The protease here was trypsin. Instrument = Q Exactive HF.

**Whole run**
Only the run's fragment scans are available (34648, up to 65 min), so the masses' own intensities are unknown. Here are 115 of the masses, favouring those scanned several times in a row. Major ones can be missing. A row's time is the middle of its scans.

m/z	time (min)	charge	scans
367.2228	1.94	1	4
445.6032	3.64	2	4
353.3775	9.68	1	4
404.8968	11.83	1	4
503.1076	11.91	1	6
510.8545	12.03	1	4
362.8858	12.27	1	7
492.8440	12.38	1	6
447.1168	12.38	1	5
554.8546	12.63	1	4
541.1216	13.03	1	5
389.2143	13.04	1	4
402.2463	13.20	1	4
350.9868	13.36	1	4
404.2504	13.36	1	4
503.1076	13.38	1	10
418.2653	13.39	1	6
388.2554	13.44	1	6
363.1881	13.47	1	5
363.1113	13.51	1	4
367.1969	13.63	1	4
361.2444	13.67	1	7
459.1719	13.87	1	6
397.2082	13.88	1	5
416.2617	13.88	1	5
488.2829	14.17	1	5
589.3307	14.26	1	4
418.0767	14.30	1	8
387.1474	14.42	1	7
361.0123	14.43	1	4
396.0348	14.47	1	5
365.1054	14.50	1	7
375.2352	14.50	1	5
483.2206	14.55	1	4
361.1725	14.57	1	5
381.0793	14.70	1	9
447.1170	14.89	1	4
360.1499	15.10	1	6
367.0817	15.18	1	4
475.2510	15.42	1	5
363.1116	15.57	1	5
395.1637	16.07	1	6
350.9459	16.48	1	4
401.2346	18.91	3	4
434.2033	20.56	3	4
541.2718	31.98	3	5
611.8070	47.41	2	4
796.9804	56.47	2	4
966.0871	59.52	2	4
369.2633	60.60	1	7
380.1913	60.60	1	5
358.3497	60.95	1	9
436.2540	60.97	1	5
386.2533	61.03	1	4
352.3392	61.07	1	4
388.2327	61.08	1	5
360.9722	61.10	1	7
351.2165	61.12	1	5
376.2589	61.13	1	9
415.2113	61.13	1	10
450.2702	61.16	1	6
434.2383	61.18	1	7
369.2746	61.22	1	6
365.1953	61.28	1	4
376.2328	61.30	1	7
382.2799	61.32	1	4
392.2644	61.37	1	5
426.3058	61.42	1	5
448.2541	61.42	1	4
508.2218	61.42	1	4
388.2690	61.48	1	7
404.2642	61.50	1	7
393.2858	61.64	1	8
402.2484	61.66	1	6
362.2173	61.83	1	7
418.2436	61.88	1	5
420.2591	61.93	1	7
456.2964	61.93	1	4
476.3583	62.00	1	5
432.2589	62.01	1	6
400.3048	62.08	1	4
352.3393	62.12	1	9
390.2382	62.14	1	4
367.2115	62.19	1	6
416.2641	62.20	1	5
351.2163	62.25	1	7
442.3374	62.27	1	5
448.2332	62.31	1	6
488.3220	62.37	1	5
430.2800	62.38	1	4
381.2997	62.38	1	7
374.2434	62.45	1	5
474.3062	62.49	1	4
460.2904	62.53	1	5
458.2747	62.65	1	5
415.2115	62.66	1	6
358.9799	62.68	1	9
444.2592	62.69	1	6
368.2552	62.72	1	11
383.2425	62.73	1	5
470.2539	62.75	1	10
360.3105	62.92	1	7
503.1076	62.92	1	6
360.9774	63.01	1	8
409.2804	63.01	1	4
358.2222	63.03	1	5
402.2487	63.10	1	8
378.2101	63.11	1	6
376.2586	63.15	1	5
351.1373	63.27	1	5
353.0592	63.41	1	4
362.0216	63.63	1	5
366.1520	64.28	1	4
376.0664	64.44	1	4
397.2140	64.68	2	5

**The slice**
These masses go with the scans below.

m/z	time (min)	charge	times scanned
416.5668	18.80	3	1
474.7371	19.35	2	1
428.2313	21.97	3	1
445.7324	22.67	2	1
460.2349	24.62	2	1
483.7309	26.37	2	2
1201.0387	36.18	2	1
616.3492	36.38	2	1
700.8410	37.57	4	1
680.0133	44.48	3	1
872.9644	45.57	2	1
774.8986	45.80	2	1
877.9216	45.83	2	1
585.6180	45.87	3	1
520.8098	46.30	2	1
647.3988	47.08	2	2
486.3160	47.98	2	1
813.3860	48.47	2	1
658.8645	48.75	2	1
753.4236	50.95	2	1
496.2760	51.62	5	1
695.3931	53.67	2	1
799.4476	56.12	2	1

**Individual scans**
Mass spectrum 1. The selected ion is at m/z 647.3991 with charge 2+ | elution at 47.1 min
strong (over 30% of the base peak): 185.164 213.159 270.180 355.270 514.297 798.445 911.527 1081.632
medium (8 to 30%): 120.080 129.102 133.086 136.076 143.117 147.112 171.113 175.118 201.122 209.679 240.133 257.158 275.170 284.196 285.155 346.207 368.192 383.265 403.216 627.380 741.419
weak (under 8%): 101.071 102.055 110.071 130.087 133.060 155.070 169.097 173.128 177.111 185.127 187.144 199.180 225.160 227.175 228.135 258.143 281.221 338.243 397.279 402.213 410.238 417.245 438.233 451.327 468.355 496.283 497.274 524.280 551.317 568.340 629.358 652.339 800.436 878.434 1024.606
Peak labels:
y1 147.112
y2 275.170
y3 346.207
y4 417.245
y5 514.297
y6 627.380
y7 741.419
y8 798.445
y9 911.527
y10 1024.606
y11 1081.632
b2 213.159
b3 270.180
b4 383.265
y1-H2O 129.102
y1-NH3 130.087
y2-H2O 257.158
y2-NH3 258.143
y5-NH3 497.274
a2 185.164
a4 355.270
internal GL-CO 143.117
internal PA 169.097
internal GL 171.113
internal LL-CO 199.180
internal LL 227.175
internal NL 228.135
internal PAA 240.133
internal GLL 284.196
internal LGN 285.155
internal PAAQ 368.192
imm Q 101.071
Ranking:
- LVGLLGNLPAAQK, secure

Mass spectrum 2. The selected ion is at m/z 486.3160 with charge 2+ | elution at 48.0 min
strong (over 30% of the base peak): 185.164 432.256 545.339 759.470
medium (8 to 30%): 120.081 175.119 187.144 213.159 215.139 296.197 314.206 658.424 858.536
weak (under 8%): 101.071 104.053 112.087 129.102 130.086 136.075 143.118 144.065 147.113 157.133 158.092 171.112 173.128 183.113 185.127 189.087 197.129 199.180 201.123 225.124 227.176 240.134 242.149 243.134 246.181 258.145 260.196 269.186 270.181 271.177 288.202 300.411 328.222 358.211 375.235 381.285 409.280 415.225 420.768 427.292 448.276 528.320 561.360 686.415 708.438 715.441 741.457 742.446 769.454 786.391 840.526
Peak labels:
y1 175.119
y2 288.202
y3 375.235
y4 432.256
y5 545.339
y6 658.424
y7 759.470
y8 858.536
b2 213.159
b3 314.206
b4 427.292
y1-NH3 158.092
y2-NH3 271.177
y3-NH3 358.211
y4-NH3 415.225
y7-H2O 741.457
y7-NH3 742.446
y8-H2O 840.526
y8-H2O++ 420.768
b3-H2O 296.197
b4-H2O 409.280
a2 185.164
internal LG-CO 143.118
internal LG 171.112
internal VT-CO 173.128
internal VT-H2O 183.113
internal TL-CO 187.144
internal TL-H2O 197.129
internal LL-CO 199.180
internal VT 201.123
internal TL 215.139
internal LL 227.176
internal LGS-H2O 240.134
internal LGS 258.145
internal TLL 328.222
imm R-NH3 112.087
Ranking:
- IVTLLGSLR, secure

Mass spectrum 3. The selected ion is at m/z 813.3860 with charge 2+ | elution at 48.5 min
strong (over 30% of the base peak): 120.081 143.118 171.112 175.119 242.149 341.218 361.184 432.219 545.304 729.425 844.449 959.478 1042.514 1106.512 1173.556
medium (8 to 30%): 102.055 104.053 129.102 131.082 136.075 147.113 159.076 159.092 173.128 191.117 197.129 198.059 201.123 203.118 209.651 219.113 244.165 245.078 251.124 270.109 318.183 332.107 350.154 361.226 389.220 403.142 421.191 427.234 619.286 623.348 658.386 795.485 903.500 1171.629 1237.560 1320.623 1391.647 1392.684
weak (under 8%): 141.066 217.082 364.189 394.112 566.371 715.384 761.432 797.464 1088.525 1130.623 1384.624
Peak labels:
y1 175.119
y3 361.184
y4 432.219
y5 545.304
y6 658.386
y7 729.425
y8 844.449
y9 959.478
y10 1106.512
y11 1237.560
y11++ 619.286
y12 1384.624
b2 171.112
b3 242.149
b4 389.220
y10-CH4SO 1042.514
y11-CH4SO 1173.556
y12-CH4SO 1320.623
a2 143.118
a4 361.226
internal AF-CO 191.117
internal AF 219.113
internal VAF 318.183
internal AFM 350.154
internal MM(+15.99)D 394.112
imm E 102.055
imm M 104.053
imm F 120.081
Ranking:
- AVAFMM(+15.99)DDALLAGER, secure

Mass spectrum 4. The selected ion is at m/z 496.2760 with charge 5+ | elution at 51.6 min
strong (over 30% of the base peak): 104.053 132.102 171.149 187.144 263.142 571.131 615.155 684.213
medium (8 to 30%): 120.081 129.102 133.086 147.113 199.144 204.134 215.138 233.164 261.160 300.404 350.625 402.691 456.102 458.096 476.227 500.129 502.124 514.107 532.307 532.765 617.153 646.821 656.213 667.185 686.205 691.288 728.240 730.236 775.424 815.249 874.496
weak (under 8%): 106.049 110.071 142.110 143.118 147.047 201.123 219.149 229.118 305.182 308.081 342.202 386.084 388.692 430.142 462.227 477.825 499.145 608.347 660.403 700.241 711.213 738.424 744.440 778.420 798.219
Peak labels:
y1 147.113
y2 204.134
y3 305.182
y5 532.307
y6 660.403
y7 775.424
y8 874.496
y11++ 608.347
y13++ 738.424
b2 199.144
y1-H2O 129.102
y4-NH3++ 201.123
a2 171.149
imm H 110.071
imm F 120.081
Ranking:
- VVSGGTHNHLFLLDLVDKNLTGK, probable

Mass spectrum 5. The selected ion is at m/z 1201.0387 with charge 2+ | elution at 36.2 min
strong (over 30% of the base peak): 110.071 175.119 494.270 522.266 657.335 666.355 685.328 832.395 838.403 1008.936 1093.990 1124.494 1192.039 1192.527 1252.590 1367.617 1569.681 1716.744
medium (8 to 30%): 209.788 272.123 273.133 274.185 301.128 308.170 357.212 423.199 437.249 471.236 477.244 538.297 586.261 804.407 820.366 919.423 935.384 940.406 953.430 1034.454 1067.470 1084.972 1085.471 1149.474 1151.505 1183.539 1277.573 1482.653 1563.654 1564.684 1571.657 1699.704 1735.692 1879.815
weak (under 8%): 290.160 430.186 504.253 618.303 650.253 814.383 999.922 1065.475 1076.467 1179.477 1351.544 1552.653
Peak labels:
y1 175.119
y2 274.185
y3 437.249
y4 538.297
y5 666.355
y7 838.403
y8 953.430
y9 1067.470
y10 1124.494
y11 1252.590
y12 1367.617
y13 1482.653
y14 1569.681
y15 1716.744
y16 1879.815
y16++ 940.406
y17++ 1008.936
y18++ 1065.475
y19++ 1093.990
y20++ 1151.505
b3 272.123
b5 522.266
b6 685.328
b7 832.395
b8 919.423
b9 1034.454
b10 1149.474
b11 1277.573
b14 1563.654
y14-NH3 1552.653
y15-NH3 1699.704
y17-H2O++ 999.922
y19-H2O++ 1084.972
y19-NH3++ 1085.471
b5-H2O 504.253
b7-H2O 814.383
a5 494.270
a6 657.335
a7 804.407
prec-H2O++ 1192.039
prec-NH3++ 1192.527
internal HY-CO 273.133
internal HY 301.128
internal GLH 308.170
internal DGLH 423.199
internal GLHY 471.236
imm H 110.071
Ranking:
- VDGLHYFSDDKGNDGDQTYVR, secure

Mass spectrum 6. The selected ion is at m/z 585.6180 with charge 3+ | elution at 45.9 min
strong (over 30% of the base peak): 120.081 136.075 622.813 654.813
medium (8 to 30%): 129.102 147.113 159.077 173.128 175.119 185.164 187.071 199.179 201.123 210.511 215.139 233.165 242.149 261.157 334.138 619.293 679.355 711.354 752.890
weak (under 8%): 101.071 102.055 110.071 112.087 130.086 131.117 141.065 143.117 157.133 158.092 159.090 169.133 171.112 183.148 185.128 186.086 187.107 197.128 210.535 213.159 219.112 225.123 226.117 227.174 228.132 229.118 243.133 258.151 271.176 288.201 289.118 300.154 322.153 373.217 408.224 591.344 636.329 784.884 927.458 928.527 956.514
Peak labels:
y1 175.119
y2 322.153
y10++ 619.293
y11++ 654.813
y12++ 711.354
y13++ 784.884
b2 187.071
b3 334.138
y1-NH3 158.092
y11-CH4SO++ 622.813
y12-CH4SO++ 679.355
y13-CH4SO++ 752.890
a2 159.077
imm E 102.055
imm R-NH3 112.087
imm F 120.081
Ranking:
- DAFLASLTEAEREM(+15.99)R, probable

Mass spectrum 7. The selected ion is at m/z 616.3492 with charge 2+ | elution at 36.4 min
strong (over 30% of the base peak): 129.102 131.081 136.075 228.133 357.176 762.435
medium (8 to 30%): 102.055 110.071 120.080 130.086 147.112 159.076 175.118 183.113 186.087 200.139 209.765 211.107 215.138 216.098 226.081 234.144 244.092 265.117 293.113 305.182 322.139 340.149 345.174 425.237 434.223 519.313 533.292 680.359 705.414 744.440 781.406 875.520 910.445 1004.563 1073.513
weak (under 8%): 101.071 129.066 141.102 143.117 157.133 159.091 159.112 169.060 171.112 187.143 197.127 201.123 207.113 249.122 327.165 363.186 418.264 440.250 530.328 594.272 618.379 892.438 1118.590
Peak labels:
y1 147.112
y2 234.144
y3 305.182
y4 418.264
y5 519.313
y6 618.379
y7 705.414
y8 762.435
y9 875.520
y10 1004.563
y11 1118.590
b2 228.133
b3 357.176
y1-H2O 129.102
y1-NH3 130.086
b2-NH3 211.107
b3-NH3 340.149
a2 200.139
internal GSVT 345.174
imm E 102.055
Ranking:
- INELGSVTIASK, secure

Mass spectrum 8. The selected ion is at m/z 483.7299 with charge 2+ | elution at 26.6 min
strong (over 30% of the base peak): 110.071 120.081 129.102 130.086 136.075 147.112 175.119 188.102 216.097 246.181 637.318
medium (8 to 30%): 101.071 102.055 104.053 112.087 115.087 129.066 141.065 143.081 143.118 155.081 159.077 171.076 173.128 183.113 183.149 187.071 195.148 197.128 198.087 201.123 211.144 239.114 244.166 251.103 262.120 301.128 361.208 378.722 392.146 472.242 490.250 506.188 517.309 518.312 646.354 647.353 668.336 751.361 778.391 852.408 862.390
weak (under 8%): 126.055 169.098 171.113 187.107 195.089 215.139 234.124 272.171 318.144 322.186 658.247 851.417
Peak labels:
y1 147.112
y2 246.181
y3 361.208
y4 490.250
y5 637.318
y6 751.361
y7 852.408
b2 216.097
y1-H2O 129.102
y1-NH3 130.086
y4-H2O 472.242
b2-H2O 198.087
a2 188.102
internal FED 392.146
internal NFED 506.188
imm E 102.055
imm F 120.081
Ranking:
- NTNFEDVK, secure

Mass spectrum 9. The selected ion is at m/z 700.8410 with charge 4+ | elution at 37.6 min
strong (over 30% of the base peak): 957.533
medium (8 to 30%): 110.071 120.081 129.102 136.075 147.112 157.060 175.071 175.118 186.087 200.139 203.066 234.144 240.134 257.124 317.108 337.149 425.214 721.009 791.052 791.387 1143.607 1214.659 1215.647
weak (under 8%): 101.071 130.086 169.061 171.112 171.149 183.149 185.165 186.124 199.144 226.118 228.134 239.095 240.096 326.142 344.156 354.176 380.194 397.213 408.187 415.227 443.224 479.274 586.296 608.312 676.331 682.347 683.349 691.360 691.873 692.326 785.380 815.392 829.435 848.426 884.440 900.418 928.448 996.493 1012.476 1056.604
Peak labels:
y1 147.112
y2 234.144
y9 996.493
y12++ 676.331
y18++ 1012.476
y19+++ 721.009
y21+++ 791.052
b2 203.066
b3 317.108
y1-H2O 129.102
y1-NH3 130.086
b7-H2O++ 380.194
a2 175.071
imm Q 101.071
imm H 110.071
imm F 120.081
imm Y 136.075
y21+++ isotope 791.387
Ranking:
- SDNLPLHENGMQIHAFAGDKQ(+0.98)VYSK, favoured
- SDNLPLHEN(+0.98)GMQIHAFAGDKQVYSK, outside chance
Localization is not certain.

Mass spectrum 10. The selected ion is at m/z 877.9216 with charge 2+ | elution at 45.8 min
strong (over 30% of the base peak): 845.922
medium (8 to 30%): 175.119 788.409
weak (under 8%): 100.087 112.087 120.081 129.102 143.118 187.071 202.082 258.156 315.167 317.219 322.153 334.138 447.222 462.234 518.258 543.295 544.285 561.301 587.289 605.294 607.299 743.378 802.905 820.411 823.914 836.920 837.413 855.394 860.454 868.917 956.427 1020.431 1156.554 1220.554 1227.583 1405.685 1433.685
Same neutral mass as scan 6, at another charge and at about the same time. The peaks in common include scan 6's b2, b3, y1 and y2.
Peak labels:
y1 175.119
y2 322.153
y4 607.299
y14++ 820.411
b2 187.071
b3 334.138
b4 447.222
b5 518.258
b6 605.294
b13 1433.685
y2-CH4SO 258.156
y4-CH4SO 543.295
y6-CH4SO 743.378
y8-NH3 1020.431
y10-NH3 1220.554
y14-CH4SO++ 788.409
a13 1405.685
prec-CH4SO++ 845.922
prec-H2O++ 868.917
imm R-NH3 112.087
imm F 120.081
Ranking:
- DAFLASLTEAEREM(+15.99)R, secure

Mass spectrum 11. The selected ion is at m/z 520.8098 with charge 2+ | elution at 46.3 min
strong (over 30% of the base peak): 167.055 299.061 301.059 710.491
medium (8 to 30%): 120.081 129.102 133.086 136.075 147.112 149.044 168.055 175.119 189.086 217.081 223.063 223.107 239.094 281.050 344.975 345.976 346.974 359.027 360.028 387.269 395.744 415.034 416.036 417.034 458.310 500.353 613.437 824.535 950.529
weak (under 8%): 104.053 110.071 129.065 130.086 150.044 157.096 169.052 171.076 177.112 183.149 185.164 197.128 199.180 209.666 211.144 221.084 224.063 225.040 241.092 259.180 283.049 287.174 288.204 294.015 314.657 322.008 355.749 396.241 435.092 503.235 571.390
Peak labels:
y1 175.119
y2 288.204
y3 387.269
y4 500.353
y5 613.437
y6 710.491
y6++ 355.749
y7 824.535
b2 217.081
a2 189.086
Ranking:
- TDNPLLVLR, secure

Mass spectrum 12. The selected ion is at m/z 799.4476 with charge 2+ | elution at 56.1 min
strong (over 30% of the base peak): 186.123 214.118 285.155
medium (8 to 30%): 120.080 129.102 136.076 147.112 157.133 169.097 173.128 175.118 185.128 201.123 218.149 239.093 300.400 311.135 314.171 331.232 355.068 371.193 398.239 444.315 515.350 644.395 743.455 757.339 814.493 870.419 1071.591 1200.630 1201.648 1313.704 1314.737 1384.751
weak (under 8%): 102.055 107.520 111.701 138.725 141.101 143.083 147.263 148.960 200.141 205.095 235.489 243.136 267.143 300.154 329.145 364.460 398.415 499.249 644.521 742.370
Peak labels:
y1 147.112
y2 218.149
y3 331.232
y4 444.315
y5 515.350
y6 644.395
y7 743.455
y8 814.493
y10 1071.591
y11 1200.630
y12 1313.704
y13 1384.751
b2 214.118
b3 285.155
b4 398.239
y1-H2O 129.102
y2-NH3 201.123
b3-H2O 267.143
a2 186.123
internal AL-CO 157.133
internal AL 185.128
internal AVE 300.154
internal EQA-H2O 311.135
internal ALE 314.171
internal EQA 329.145
internal AVEA 371.193
imm E 102.055
Ranking:
- NVALEEQAVEALLAK, probable

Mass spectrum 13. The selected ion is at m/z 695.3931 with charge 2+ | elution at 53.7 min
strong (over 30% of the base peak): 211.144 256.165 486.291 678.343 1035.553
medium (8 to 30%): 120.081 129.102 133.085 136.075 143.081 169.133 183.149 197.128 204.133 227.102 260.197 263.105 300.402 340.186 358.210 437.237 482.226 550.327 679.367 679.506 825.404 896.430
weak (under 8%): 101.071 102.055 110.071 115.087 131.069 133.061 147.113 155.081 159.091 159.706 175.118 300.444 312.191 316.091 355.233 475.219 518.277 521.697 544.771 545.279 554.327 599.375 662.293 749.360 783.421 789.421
Peak labels:
y1 147.113
y2 204.133
y4 482.226
y6 678.343
y7 825.404
y9 1035.553
y9++ 518.277
b2 143.081
b3 256.165
b4 355.233
y1-H2O 129.102
a2 115.087
internal PLF 358.210
internal PVYD 475.219
imm F 120.081
imm Y 136.075
Ranking:
- AAIVPLFPVYDGK, secure

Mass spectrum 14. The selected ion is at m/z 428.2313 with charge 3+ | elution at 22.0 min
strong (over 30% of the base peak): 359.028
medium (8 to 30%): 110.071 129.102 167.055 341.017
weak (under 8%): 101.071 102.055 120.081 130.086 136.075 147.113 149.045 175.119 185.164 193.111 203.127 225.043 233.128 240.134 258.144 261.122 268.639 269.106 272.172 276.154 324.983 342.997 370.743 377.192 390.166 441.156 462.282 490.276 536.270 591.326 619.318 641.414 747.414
Peak labels:
y1 147.113
y2 276.154
y4 536.270
y4++ 268.639
b3 377.192
b4 490.276
b5 619.318
b6 747.414
y1-H2O 129.102
y1-NH3 130.086
y2-H2O 258.144
a4 462.282
a5 591.326
imm E 102.055
imm Y 136.075
Ranking:
- RYGIEKPYEK, secure

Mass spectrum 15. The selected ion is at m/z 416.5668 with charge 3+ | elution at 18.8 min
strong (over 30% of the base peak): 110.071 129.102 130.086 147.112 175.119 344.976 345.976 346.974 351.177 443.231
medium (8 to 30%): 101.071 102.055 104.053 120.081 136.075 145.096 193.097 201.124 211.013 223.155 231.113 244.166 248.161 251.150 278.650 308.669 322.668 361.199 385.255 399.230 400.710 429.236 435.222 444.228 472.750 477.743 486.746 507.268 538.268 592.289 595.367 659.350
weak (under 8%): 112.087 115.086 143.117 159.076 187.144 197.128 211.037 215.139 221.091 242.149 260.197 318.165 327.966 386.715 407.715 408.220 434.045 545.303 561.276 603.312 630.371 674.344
Peak labels:
y1 147.112
y2 248.161
b2 251.150
b4 507.268
b5++ 322.668
b6++ 351.177
b7++ 400.710
b8++ 444.228
y1-H2O 129.102
y1-NH3 130.086
b3-H2O 361.199
b8-H2O++ 435.222
a2 223.155
imm Q 101.071
imm H 110.071
Ranking:
- HIQQHGVSLTK, secure

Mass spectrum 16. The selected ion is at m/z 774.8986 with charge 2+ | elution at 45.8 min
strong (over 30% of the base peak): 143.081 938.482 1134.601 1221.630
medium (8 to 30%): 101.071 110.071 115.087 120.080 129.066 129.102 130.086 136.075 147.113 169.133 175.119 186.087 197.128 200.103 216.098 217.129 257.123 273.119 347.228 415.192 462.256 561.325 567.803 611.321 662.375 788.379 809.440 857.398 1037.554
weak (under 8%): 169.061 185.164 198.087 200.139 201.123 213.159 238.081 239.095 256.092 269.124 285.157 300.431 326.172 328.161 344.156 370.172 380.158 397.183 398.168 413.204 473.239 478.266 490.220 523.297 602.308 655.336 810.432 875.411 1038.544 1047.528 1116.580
Peak labels:
y1 147.113
y7 809.440
y9 1037.554
y10 1134.601
y10++ 567.803
y11 1221.630
y11++ 611.321
b2 143.081
b3 200.103
b4 328.161
b5 415.192
y1-H2O 129.102
y1-NH3 130.086
b5-H2O 397.183
b5-NH3 398.168
a2 115.087
internal AG 129.066
internal GQ 186.087
internal QS-H2O 198.087
internal TV 201.123
internal QS 216.098
internal AGQ 257.123
internal GQS 273.119
internal PLD 326.172
internal AGQS 344.156
internal GQSP 370.172
internal SPLD 413.204
imm Q 101.071
imm Y 136.075
Ranking:
- AAGQSPLDYTVEGLK, secure

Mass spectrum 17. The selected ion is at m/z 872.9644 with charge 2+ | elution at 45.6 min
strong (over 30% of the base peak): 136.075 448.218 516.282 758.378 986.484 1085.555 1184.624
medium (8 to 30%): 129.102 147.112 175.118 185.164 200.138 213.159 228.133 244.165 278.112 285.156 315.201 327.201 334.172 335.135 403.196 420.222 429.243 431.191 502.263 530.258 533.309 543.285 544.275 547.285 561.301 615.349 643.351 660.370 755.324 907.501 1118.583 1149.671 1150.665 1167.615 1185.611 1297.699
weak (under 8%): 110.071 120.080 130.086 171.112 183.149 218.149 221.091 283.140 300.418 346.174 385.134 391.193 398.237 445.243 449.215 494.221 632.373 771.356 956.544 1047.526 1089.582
Peak labels:
y1 147.112
y2 218.149
y3 315.201
y4 429.243
y5 543.285
y7 758.378
y9 986.484
y10 1085.555
y11 1184.624
y12 1297.699
b2 171.112
b3 334.172
b4 448.218
b5 561.301
b6 660.370
y1-H2O 129.102
y1-NH3 130.086
y2-H2O 200.138
b4-NH3 431.191
b5-NH3 544.275
b11-NH3 1185.611
a4 420.222
a5 533.309
a6 632.373
internal LV-CO 185.164
internal LV 213.159
internal GY 221.091
internal NL 228.133
internal YN 278.112
internal NPA 283.140
internal NLV 327.201
internal GYN 335.135
internal YNL 391.193
imm Y 136.075
Ranking:
- LGYNLVVLDSQNNPAK, secure

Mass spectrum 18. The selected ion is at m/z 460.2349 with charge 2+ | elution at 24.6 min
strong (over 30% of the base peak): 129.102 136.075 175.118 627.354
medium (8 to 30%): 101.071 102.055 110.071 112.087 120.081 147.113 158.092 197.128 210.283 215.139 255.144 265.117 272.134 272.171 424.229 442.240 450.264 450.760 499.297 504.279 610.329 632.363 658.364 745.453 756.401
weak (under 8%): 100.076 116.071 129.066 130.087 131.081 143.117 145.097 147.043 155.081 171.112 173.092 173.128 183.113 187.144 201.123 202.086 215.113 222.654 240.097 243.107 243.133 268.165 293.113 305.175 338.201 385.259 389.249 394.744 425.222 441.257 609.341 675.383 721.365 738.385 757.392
Peak labels:
y1 175.118
y2 272.171
y3 385.259
y4 499.297
y5 627.354
y6 756.401
b2 293.113
y1-NH3 158.092
y2-NH3 255.144
y5-NH3 610.329
y6-H2O 738.385
a2 265.117
internal QN-CO 215.113
internal QN 243.107
imm Q 101.071
imm E 102.055
imm R-NH3 112.087
imm Y 136.075
Ranking:
- YEQNLPR, secure

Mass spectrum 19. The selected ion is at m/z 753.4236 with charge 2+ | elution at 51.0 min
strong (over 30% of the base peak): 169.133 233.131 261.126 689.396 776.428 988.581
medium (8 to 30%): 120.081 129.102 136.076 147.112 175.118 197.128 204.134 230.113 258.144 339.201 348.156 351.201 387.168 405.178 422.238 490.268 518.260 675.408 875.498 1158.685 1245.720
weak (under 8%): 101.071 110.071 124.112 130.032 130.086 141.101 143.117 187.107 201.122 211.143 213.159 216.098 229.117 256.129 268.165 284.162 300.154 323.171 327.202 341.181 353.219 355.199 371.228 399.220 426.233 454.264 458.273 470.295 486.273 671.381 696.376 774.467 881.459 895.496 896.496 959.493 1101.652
Peak labels:
y1 147.112
y2 204.134
y3 351.201
y4 422.238
y7 689.396
y8 776.428
y9 875.498
y10 988.581
y12 1158.685
y13 1245.720
b2 261.126
b3 348.156
b4 405.178
b5 518.260
y1-H2O 129.102
y1-NH3 130.086
y2-NH3 187.107
b2-CH4SO 197.128
b3-CH4SO 284.162
b4-CH4SO 341.181
b4-H2O 387.168
b5-CH4SO 454.264
b9-H2O 896.496
a2 233.131
a5 490.268
internal IS 201.122
internal LV 213.159
internal ISG 258.144
internal PGI 268.165
internal PGIA 339.201
internal SPGI 355.199
internal ISGI 371.228
internal PGIAF 486.273
imm F 120.081
Ranking:
- M(+15.99)ISGILVSPGIAFGK, secure

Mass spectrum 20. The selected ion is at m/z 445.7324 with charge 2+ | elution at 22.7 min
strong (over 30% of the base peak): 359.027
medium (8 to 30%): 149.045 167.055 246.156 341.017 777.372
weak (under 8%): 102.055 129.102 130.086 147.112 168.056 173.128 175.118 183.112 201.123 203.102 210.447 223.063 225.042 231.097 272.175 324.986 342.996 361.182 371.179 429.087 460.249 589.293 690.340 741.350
Peak labels:
y1 175.118
y2 246.156
y3 361.182
y4 460.249
y5 589.293
y6 690.340
y7 777.372
b2 201.123
b2-H2O 183.112
a2 173.128
imm E 102.055
Ranking:
- ISTEVDAR, secure

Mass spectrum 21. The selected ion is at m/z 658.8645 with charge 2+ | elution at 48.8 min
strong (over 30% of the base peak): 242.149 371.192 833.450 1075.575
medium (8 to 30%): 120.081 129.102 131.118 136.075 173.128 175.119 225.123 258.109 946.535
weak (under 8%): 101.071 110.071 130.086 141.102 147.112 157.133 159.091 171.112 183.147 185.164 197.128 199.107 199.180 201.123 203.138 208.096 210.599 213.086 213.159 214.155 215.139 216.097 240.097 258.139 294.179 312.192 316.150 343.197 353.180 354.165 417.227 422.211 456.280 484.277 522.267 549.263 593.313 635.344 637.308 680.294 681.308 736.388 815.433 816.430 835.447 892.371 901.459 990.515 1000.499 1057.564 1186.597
Peak labels:
y1 175.119
y4 522.267
y5 635.344
y7 833.450
y7++ 417.227
y8 946.535
y9 1075.575
b2 242.149
b3 371.192
b4 484.277
y7-H2O 815.433
y7-NH3 816.430
y9-H2O 1057.564
y10-NH3 1186.597
y10-H2O++ 593.313
b2-NH3 225.123
b3-H2O 353.180
b3-NH3 354.165
a2 214.155
a3 343.197
a4 456.280
internal PT-CO 171.112
internal TL-H2O 197.128
internal PT 199.107
internal TL 215.139
internal QE-H2O 240.097
internal QE 258.109
internal IPT-H2O 294.179
internal IPT 312.192
imm Q 101.071
imm F 120.081
Ranking:
- LQEIPTLFAER, secure

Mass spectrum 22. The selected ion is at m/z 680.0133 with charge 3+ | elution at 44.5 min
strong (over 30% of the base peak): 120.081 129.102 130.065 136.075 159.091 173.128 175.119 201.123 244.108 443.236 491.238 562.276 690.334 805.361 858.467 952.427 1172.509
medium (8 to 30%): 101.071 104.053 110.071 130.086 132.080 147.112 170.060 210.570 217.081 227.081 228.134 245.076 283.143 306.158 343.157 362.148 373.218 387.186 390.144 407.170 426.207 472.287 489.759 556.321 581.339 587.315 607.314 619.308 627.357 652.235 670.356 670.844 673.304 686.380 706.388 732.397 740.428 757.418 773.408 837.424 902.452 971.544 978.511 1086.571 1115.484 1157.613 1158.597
Peak labels:
y1 175.119
y4 443.236
y5 556.321
y6 627.357
b6 607.314
b7 706.388
b8 837.424
y4-NH3 426.207
imm Q 101.071
imm M 104.053
imm H 110.071
Ranking:
- VHGLAEVMQGEM(+15.99)IALPGNR, probable
- VHGLAEVM(+15.99)QGEMIALPGNR, outside chance
Localization is not certain.
Apparently also in the isolation window: WGYFDQAGQMR [z=2] - b2 244.108, y2 306.158, b3 407.170, y4 491.238, y5 562.276, y6 690.334, y7 805.361, y8 952.427, y10 1172.509

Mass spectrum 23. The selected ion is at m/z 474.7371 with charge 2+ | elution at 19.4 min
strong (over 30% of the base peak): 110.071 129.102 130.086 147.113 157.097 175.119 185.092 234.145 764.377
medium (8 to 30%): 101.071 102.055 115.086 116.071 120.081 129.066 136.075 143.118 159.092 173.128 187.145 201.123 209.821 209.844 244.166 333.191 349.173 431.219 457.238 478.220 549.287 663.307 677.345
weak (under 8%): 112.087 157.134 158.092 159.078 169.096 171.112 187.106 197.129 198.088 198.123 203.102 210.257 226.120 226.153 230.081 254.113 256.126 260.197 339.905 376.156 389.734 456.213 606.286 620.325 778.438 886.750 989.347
Peak labels:
y1 147.113
y2 234.145
y3 349.173
y5 549.287
y6 620.325
y7 677.345
y8 764.377
y9++ 431.219
b2 185.092
y1-H2O 129.102
y1-NH3 130.086
b3-H2O 254.113
a2 157.097
Ranking:
- SPSGASLDSK, secure

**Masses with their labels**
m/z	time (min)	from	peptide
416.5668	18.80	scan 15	HIQQHGVSLTK
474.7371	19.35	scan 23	SPSGASLDSK
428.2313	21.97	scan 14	RYGIEKPYEK
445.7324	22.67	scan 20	ISTEVDAR
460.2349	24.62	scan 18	YEQNLPR
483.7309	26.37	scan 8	NTNFEDVK
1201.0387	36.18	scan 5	VDGLHYFSDDKGNDGDQTYVR
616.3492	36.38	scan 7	INELGSVTIASK
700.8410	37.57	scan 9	SDNLPLHENGMQIHAFAGDKQ(+0.98)VYSK (uncertain)
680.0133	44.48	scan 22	VHGLAEVMQGEM(+15.99)IALPGNR (site uncertain)
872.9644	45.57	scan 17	LGYNLVVLDSQNNPAK
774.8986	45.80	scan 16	AAGQSPLDYTVEGLK
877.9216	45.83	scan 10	DAFLASLTEAEREM(+15.99)R
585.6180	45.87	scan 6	DAFLASLTEAEREM(+15.99)R
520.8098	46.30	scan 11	TDNPLLVLR
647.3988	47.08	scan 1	LVGLLGNLPAAQK
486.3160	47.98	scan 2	IVTLLGSLR
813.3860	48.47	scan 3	AVAFMM(+15.99)DDALLAGER
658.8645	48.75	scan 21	LQEIPTLFAER
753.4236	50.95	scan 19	M(+15.99)ISGILVSPGIAFGK
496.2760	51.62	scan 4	VVSGGTHNHLFLLDLVDKNLTGK
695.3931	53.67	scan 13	AAIVPLFPVYDGK
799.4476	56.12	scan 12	NVALEEQAVEALLAK